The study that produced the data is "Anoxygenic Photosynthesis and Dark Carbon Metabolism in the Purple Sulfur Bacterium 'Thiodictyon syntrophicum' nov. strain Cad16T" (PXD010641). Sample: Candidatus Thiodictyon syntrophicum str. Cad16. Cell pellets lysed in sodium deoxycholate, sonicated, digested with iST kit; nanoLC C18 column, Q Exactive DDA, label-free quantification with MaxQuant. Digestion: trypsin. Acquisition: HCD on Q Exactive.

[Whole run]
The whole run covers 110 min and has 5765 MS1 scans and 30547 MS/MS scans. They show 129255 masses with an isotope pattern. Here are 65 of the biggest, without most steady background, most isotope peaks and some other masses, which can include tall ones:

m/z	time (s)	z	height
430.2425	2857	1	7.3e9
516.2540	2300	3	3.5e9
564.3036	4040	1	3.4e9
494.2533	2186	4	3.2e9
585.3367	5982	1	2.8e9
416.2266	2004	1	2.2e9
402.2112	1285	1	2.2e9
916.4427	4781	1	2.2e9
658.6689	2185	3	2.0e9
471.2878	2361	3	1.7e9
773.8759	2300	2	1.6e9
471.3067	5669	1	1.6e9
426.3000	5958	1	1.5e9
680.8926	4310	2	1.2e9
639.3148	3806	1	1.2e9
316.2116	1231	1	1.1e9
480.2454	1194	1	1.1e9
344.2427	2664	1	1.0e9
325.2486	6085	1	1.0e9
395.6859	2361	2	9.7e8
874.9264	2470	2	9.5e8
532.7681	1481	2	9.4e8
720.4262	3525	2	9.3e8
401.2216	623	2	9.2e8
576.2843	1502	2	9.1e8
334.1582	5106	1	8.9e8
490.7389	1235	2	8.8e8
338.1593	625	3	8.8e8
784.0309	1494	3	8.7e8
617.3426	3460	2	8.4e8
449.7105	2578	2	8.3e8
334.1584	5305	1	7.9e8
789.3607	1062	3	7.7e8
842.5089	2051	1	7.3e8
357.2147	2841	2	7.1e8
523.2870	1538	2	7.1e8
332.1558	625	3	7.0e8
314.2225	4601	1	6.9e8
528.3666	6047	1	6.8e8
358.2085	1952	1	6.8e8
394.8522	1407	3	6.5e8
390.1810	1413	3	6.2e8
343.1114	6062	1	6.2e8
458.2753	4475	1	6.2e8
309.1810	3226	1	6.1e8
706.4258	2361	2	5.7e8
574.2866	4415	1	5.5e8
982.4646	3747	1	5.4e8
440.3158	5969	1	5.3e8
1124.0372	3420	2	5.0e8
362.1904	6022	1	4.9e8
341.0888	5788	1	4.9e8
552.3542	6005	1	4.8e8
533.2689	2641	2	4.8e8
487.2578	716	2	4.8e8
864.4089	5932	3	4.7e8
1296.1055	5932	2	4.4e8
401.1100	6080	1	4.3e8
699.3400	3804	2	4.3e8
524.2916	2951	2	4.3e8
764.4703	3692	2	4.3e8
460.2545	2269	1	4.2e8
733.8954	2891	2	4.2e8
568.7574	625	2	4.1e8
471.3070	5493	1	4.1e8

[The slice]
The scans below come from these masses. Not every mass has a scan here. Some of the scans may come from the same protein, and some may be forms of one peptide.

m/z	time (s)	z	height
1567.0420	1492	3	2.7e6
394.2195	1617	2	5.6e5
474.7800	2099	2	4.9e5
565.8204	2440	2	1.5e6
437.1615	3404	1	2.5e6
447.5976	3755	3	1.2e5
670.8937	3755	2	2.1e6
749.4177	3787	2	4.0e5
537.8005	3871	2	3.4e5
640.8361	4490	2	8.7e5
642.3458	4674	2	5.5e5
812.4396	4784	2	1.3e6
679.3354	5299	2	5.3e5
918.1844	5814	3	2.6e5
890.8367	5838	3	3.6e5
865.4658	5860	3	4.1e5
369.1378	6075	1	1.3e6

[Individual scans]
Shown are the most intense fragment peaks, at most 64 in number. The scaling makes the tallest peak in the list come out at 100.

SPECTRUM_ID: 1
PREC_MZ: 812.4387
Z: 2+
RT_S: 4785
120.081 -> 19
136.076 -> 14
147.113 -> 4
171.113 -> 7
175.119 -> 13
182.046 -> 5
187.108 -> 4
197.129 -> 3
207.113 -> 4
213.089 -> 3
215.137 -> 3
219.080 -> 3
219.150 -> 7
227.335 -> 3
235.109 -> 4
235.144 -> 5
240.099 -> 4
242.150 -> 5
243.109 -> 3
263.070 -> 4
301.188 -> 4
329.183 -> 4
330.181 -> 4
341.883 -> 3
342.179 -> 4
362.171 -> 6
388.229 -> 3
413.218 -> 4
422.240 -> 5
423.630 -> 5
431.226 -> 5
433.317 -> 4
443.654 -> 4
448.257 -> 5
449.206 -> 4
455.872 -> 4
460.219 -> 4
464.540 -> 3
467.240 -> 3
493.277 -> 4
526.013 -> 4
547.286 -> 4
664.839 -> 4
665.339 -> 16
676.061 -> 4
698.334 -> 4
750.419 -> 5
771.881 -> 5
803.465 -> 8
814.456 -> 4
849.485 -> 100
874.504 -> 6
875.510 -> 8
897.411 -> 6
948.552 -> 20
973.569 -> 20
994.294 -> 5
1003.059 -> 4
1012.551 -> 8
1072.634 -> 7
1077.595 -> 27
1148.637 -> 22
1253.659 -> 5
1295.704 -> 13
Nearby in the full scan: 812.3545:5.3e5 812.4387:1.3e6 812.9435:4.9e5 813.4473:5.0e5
Annotated peaks: 175.119 [y1]; 849.485 [y7]; 948.552 [y8]; 1077.595 [y9]; 1148.637 [y10]; 1295.704 [y11]; 171.113 [b2]; 242.150 [b3]; 329.183 [b4]; 547.286 [b6]; 301.188 [a4]; 197.129 [internal VP]; 207.113 [internal SF-28]; 215.137 [internal TL]; 235.109 [internal SF]; 362.171 [internal PYT]; 120.081 [imm. F]; 136.076 [imm. Y]
Ranking: {"LGASFAEVPYTLTVR": "99%"}

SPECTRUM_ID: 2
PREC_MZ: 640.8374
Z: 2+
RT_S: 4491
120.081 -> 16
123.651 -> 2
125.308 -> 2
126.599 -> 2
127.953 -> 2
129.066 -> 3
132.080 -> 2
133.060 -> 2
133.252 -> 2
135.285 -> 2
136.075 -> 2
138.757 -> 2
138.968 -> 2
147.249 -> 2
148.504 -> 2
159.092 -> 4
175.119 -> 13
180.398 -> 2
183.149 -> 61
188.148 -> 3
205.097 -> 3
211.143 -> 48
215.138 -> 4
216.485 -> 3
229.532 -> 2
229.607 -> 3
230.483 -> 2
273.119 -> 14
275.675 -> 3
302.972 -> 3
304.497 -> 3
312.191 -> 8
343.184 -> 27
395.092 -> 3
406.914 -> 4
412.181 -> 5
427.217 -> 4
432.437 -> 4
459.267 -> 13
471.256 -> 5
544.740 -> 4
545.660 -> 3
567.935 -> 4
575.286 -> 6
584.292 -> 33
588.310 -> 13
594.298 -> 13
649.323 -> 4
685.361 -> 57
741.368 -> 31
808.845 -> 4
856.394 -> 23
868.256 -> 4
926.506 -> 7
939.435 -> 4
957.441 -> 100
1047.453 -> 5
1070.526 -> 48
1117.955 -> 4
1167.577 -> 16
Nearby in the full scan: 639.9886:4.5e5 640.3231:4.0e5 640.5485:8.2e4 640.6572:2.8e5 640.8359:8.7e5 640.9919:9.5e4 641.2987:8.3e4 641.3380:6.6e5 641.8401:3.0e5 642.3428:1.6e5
Annotated peaks: 175.119 [y1]; 594.298 [y5]; 741.368 [y6]; 856.394 [y7]; 957.441 [y8]; 1070.526 [y9]; 1167.577 [y10]; 584.292 [y10^2]; 211.143 [b2]; 939.435 [y8-18]; 575.286 [y10-18^2]; 183.149 [a2]; 205.097 [internal GF]; 215.138 [internal LT]; 273.119 [internal TNG]; 312.191 [internal PLT]; 427.217 [internal PLTD]; 120.081 [imm. F]
Ranking: {"IPLTDFTNGFR": "99%"}

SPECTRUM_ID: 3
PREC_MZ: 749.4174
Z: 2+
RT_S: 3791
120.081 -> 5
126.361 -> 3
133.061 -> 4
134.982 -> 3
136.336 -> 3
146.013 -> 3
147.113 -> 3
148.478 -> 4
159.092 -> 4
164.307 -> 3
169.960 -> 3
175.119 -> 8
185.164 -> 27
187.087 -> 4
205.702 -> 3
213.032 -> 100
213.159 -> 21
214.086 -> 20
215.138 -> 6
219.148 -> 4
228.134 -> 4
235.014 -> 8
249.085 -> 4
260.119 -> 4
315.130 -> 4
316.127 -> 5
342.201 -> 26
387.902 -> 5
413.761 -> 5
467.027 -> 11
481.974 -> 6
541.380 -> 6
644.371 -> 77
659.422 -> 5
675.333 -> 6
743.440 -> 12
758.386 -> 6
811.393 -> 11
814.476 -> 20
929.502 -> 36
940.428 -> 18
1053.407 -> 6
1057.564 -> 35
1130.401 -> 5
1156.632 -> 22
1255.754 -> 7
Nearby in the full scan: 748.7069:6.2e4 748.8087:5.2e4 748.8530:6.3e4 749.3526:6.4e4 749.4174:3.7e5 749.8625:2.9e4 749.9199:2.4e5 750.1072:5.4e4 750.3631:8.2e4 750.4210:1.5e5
Annotated peaks: 175.119 [y1]; 644.371 [y6]; 743.440 [y7]; 814.476 [y8]; 929.502 [y9]; 1057.564 [y10]; 1156.632 [y11]; 213.159 [b2]; 342.201 [b3]; 185.164 [a2]; 215.138 [internal IT]; 228.134 [internal VQ]; 315.130 [internal QDA]
Ranking: {"VIEVQDAVPAITSR": "99%"}

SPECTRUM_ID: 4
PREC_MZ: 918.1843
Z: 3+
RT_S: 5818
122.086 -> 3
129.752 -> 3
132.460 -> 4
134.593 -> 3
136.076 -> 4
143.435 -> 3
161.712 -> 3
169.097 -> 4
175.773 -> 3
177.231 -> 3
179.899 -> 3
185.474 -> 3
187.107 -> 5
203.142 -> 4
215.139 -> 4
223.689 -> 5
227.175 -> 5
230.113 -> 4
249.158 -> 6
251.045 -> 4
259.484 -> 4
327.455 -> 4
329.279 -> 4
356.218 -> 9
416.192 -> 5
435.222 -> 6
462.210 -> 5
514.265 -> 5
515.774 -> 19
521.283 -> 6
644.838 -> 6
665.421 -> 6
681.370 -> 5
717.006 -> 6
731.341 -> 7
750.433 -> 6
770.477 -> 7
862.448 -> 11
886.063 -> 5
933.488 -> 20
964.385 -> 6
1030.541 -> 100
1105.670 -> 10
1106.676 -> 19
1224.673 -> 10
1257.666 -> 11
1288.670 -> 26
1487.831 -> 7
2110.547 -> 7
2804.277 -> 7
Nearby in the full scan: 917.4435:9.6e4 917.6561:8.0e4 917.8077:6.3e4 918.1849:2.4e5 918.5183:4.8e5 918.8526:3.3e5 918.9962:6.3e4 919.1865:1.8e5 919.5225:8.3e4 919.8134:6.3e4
Annotated peaks: 521.283 [y5]; 862.448 [y9]; 933.488 [y10]; 1030.541 [y11]; 515.774 [y11^2]; 1257.666 [y14]; 227.175 [b2]; 356.218 [b3]; 665.421 [b6-18]; 169.097 [internal PA]; 215.139 [internal LT]
Ranking: {"ILELLTLTTEPGTIGGLPAGGLNFGAAR": "90%"}

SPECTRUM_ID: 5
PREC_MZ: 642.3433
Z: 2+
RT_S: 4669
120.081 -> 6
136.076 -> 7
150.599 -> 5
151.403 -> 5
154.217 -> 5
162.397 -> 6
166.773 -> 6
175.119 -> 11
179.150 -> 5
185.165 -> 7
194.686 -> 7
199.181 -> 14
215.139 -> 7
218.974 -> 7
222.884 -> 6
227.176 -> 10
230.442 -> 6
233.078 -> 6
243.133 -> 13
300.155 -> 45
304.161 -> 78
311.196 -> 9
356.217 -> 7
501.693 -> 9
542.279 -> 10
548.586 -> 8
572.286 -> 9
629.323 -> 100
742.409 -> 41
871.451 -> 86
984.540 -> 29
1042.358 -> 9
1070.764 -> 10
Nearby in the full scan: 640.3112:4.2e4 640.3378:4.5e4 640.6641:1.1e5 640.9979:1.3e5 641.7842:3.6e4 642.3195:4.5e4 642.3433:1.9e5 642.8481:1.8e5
Annotated peaks: 175.119 [y1]; 304.161 [y2]; 629.323 [y5]; 742.409 [y6]; 871.451 [y7]; 984.540 [y8]; 300.155 [b3]; 542.279 [b5]; 199.181 [internal LL-28]; 215.139 [internal LE-28]; 227.176 [internal LL]; 243.133 [internal LE]; 356.217 [internal LLE]
Ranking: {"ADLLEIPLDER": "99%"}

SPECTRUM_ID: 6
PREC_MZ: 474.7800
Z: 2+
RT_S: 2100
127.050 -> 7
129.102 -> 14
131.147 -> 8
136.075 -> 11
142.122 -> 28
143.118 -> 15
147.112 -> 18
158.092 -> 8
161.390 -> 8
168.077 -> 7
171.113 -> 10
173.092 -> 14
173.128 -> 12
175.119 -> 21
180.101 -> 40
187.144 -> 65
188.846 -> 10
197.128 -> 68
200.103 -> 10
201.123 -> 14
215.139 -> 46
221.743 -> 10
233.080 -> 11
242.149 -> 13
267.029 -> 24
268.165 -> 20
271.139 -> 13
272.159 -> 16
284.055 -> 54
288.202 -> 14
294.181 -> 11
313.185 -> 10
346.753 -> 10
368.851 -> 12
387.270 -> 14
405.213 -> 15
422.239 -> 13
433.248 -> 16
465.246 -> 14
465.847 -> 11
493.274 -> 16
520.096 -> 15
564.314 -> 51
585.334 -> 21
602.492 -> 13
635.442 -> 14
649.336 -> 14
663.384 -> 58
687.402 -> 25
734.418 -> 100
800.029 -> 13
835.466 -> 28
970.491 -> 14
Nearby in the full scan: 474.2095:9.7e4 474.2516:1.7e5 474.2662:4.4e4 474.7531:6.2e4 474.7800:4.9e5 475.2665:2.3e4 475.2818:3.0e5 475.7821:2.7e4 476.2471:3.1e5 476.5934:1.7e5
Annotated peaks: 147.112 [y1]; 294.181 [y2]; 422.239 [y3]; 493.274 [y4]; 564.314 [y5]; 663.384 [y6]; 734.418 [y7]; 835.466 [y8]; 215.139 [b2]; 129.102 [y1-18]; 405.213 [y3-17]; 197.128 [b2-18]; 268.165 [b3-18]; 187.144 [a2]; 143.118 [internal AV-28]; 171.113 [internal AV]; 173.092 [internal TA]; 200.103 [internal AQ]; 242.149 [internal AVA]; 271.139 [internal AAQ]; 272.159 [internal TAV]; 313.185 [internal AVAA]
Ranking: {"ITAVAAQFK": "99%"}

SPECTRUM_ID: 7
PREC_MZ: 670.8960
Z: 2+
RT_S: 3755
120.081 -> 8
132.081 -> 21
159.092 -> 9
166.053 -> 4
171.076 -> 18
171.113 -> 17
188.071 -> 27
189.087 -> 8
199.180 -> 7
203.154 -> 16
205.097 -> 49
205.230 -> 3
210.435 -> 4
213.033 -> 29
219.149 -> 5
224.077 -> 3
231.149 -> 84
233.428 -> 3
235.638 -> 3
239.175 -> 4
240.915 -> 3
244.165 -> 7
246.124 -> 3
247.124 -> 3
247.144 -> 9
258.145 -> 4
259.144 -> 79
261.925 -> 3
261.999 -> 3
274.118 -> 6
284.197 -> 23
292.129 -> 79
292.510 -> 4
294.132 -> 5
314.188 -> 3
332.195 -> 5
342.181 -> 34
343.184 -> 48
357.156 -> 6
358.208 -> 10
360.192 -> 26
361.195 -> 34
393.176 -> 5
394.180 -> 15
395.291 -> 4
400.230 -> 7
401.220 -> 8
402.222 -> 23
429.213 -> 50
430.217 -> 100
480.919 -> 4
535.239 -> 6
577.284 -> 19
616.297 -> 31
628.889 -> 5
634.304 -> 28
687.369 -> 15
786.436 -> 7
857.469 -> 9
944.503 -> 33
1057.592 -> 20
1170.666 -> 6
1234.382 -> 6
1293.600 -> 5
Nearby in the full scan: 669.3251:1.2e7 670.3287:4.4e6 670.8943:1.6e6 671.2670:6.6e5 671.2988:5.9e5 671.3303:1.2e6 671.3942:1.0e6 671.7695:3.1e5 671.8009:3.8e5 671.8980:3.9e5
Annotated peaks: 244.165 [y2]; 358.208 [y3]; 687.369 [y6]; 786.436 [y7]; 857.469 [y8]; 944.503 [y9]; 1057.592 [y10]; 1170.666 [y11]; 171.113 [b2]; 284.197 [b3]
Ranking: {"VAILSAVETVNPK": "90%"}

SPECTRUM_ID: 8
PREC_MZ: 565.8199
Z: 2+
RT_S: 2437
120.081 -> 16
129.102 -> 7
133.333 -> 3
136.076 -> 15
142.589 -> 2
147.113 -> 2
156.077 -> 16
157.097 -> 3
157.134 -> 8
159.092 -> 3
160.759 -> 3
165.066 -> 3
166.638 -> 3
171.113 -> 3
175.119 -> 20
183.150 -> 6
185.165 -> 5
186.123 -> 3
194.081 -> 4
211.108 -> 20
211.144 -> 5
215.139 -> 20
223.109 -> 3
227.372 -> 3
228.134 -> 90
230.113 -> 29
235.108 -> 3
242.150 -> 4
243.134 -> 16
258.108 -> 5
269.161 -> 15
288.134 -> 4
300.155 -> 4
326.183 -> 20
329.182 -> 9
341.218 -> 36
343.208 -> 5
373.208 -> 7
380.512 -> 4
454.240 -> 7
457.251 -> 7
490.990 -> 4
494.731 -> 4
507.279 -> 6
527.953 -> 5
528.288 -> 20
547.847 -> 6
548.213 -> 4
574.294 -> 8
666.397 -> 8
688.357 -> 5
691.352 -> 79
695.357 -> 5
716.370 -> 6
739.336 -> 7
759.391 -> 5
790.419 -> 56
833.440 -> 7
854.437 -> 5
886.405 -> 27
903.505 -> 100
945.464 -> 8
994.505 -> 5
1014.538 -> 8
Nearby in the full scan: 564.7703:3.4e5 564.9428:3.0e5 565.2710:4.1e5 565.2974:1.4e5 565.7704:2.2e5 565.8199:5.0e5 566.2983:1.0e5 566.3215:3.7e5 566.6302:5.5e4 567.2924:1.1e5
Annotated peaks: 175.119 [y1]; 343.208 [y3]; 457.251 [y4]; 528.288 [y5]; 691.352 [y6]; 790.419 [y7]; 903.505 [y8]; 228.134 [b2]; 341.218 [b3]; 326.183 [y3-17]; 1014.538 [y9-17]; 211.108 [b2-17]; 235.108 [internal YA]; 242.150 [internal QL]; 136.076 [imm. Y]
Ranking: {"VQLVYANPAR": "99%"}

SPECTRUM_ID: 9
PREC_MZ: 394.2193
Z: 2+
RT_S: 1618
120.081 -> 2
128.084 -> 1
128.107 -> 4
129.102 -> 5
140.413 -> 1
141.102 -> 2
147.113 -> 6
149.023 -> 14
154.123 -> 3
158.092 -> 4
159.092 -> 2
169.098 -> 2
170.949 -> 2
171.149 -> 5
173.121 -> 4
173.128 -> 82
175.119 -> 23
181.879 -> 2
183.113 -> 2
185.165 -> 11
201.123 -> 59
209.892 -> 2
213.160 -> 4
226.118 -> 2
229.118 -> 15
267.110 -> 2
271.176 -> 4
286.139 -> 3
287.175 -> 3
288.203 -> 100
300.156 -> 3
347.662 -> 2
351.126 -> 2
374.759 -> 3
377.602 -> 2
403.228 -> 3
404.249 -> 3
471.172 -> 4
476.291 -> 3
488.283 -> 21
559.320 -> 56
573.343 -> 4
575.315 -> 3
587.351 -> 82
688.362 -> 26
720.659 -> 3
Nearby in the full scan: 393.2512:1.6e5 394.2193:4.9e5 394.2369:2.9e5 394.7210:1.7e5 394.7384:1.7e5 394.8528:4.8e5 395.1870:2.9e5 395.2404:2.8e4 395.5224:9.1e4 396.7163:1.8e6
Annotated peaks: 175.119 [y1]; 288.203 [y2]; 403.228 [y3]; 559.320 [y5]; 688.362 [y6]; 229.118 [b2]; 286.139 [b3]; 158.092 [y1-17]; 271.176 [y2-17]; 201.123 [a2]
Ranking: {"VEGVDIR": "99%"}

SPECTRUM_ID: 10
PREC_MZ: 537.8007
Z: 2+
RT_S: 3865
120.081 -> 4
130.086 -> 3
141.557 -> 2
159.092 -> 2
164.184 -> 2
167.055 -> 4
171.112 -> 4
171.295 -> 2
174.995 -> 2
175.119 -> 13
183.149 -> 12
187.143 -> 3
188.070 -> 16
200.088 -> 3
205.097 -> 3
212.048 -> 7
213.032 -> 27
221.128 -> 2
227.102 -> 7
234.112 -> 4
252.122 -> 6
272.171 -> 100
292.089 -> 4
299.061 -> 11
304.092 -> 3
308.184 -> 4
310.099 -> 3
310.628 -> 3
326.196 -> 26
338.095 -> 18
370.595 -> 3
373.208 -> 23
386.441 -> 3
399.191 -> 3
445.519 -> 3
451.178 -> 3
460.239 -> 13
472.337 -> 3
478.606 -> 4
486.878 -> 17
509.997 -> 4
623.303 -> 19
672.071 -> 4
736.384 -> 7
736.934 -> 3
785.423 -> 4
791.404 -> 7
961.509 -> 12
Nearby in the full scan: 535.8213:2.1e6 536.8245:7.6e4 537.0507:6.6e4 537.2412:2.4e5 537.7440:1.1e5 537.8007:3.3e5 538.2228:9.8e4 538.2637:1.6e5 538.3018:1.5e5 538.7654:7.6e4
Annotated peaks: 175.119 [y1]; 272.171 [y2]; 791.404 [y7]; 961.509 [y9]; 171.112 [b2]; 785.423 [b8-18]; 120.081 [imm. F]
Ranking: {"IGLGTFVDPR": "75%", "other": "25%"}

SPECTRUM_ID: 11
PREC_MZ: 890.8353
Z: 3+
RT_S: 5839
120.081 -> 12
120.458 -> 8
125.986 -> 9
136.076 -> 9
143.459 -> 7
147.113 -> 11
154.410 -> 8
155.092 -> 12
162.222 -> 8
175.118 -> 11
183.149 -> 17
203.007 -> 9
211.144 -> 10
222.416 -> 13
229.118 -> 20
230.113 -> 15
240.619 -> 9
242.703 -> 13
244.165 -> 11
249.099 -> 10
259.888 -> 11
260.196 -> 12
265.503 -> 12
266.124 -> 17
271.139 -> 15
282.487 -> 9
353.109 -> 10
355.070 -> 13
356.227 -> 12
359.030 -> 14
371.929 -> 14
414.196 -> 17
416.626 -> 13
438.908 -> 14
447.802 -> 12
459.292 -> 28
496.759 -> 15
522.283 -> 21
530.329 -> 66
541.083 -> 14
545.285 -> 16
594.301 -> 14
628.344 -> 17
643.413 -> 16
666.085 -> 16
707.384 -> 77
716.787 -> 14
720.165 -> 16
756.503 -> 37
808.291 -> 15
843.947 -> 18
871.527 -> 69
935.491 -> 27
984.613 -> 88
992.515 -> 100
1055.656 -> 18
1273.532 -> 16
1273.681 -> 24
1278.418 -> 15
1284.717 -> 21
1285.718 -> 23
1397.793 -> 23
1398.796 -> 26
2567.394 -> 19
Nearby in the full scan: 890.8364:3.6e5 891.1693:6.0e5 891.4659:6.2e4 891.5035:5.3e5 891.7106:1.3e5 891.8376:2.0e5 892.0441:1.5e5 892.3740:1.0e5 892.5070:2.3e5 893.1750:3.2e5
Annotated peaks: 147.113 [y1]; 260.196 [y2]; 459.292 [y4]; 530.329 [y5]; 643.413 [y6]; 756.503 [y7]; 871.527 [y8]; 984.613 [y9]; 1055.656 [y10]; 1284.717 [y12]; 1397.793 [y13]; 266.124 [b2]; 594.301 [b6]; 707.384 [b7]; 935.491 [b9]; 992.515 [b10]; 496.759 [b10^2]; 545.285 [b11^2]; 1273.681 [b13]; 843.947 [b17^2]; 249.099 [b2-17]; 628.344 [b13-18^2]; 183.149 [internal PL-28]; 211.144 [internal PL]; 229.118 [internal LD]; 271.139 [internal AAQ]; 414.196 [internal ALDN]; 1285.718 [y12 M+1]; 1398.796 [y13 M+1]
Ranking: {"HQITGGILDGPLALDNAIDLLAAQIK": "99%"}

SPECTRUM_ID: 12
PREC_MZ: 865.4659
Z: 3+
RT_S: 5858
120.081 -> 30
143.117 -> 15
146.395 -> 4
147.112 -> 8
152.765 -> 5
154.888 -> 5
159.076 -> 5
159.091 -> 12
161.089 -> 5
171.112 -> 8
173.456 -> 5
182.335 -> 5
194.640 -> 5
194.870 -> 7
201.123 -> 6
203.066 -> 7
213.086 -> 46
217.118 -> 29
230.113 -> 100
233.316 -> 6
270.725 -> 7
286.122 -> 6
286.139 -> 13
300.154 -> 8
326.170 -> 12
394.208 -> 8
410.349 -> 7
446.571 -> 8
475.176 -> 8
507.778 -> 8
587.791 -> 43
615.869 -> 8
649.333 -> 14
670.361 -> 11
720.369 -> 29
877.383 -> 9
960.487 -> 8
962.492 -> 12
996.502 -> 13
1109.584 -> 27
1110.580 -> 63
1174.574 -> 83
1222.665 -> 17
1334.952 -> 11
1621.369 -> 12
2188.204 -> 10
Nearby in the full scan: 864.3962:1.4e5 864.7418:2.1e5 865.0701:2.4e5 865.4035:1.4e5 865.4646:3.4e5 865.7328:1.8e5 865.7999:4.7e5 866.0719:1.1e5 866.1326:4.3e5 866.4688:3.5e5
Annotated peaks: 147.112 [y1]; 649.333 [y6]; 720.369 [y7]; 962.492 [y9]; 1174.574 [y11]; 587.791 [y11^2]; 171.112 [b2]; 286.139 [b3]; 996.502 [b11]; 1109.584 [b12]; 1222.665 [b13]; 201.123 [y2-17]; 1110.580 [y11-64]; 143.117 [a2]; 300.154 [internal LAD]; 326.170 [internal PDL]
Ranking: {"GIDSPVAGLADILVVPDLEAGNM[Oxidation]LAK": "90%"}

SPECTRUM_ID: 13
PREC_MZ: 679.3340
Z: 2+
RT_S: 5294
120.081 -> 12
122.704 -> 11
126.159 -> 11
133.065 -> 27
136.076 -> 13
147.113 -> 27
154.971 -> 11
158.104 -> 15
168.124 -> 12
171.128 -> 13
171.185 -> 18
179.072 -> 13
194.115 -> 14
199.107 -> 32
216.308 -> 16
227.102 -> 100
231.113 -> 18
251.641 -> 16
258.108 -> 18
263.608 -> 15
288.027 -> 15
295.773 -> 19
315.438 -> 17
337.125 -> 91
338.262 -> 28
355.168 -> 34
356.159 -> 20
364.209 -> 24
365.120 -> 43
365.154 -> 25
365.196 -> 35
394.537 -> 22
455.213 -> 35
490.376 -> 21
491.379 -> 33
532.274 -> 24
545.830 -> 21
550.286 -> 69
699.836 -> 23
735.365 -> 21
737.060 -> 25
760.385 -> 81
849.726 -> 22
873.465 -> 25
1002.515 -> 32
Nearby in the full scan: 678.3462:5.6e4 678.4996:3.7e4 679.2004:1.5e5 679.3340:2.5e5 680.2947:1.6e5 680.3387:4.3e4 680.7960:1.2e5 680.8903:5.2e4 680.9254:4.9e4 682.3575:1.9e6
Annotated peaks: 147.113 [y1]; 532.274 [y4]; 760.385 [y6]; 873.465 [y7]; 1002.515 [y8]; 550.286 [y9^2]; 356.159 [b3]; 231.113 [a2]; 455.213 [internal PEID]; 120.081 [imm. F]
Ranking: {"[Gln->pyro-Glu]-QFPEIDLEQQK": "99%"}

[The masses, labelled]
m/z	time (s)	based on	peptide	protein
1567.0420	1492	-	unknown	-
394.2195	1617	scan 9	VEGVDIR	Glycosyltransferase 2-like domain-containing protein (A0A2K8UG79)
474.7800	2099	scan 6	ITAVAAQFK	Phosphate acetyltransferase (A0A2K8U4T4)
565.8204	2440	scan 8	VQLVYANPAR	UPF0125 protein THSYN_26785 (A0A2K8UGE1)
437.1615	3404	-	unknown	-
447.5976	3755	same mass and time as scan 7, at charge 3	VAILSAVETVNPK	Phosphate acetyltransferase (A0A2K8U4T4)
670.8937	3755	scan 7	VAILSAVETVNPK	Phosphate acetyltransferase (A0A2K8U4T4)
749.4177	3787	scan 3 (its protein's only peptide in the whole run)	VIEVQDAVPAITSR	Uncharacterized protein (A0A2K8U407) (rests on one peptide)
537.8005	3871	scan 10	IGLGTFVDPR (uncertain)	Acyl CoA:acetate/3-ketoacid CoA transferase (A0A2K8U6K8), if the peptide is right
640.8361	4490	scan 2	IPLTDFTNGFR	Glycosyltransferase 2-like domain-containing protein (A0A2K8UG79)
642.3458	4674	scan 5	ADLLEIPLDER	Acyl CoA:acetate/3-ketoacid CoA transferase (A0A2K8U6K8)
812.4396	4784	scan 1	LGASFAEVPYTLTVR	Glycosyltransferase 2-like domain-containing protein (A0A2K8UG79)
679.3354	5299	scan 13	[Gln->pyro-Glu]-QFPEIDLEQQK	UPF0125 protein THSYN_26785 (A0A2K8UGE1)
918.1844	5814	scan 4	ILELLTLTTEPGTIGGLPAGGLNFGAAR	Acyl CoA:acetate/3-ketoacid CoA transferase (A0A2K8U6K8)
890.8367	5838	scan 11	HQITGGILDGPLALDNAIDLLAAQIK	Phosphate acetyltransferase (A0A2K8U4T4)
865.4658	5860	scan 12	GIDSPVAGLADILVVPDLEAGNM[Oxidation]LAK	Phosphate acetyltransferase (A0A2K8U4T4)
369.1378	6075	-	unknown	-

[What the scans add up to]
- Scans 1, 2 and 9: 3 peptides of Glycosyltransferase 2-like domain-containing protein (THSYN_28780, A0A2K8UG79, Candidatus Thiodictyon). These scans cover residues 143-149, 167-177 and 207-221 of its 249 residues.
- Scans 4 and 5: 2 peptides of Acyl CoA:acetate/3-ketoacid CoA transferase (THSYN_06760, A0A2K8U6K8, Candidatus Thiodictyon). These scans cover residues 332-359 and 534-544 of its 668 residues. Scan 10 may belong here too.
- Scans 6, 7, 11 and 12: 4 peptides of Phosphate acetyltransferase (THSYN_06205, A0A2K8U4T4, Candidatus Thiodictyon). These scans cover residues 57-65, 177-189 and 206-257 of its 314 residues.
- Scans 8 and 13: 2 peptides of UPF0125 protein THSYN_26785 (THSYN_26785, A0A2K8UGE1, Candidatus Thiodictyon). These scans cover residues 3-12 and 38-48 of its 92 residues.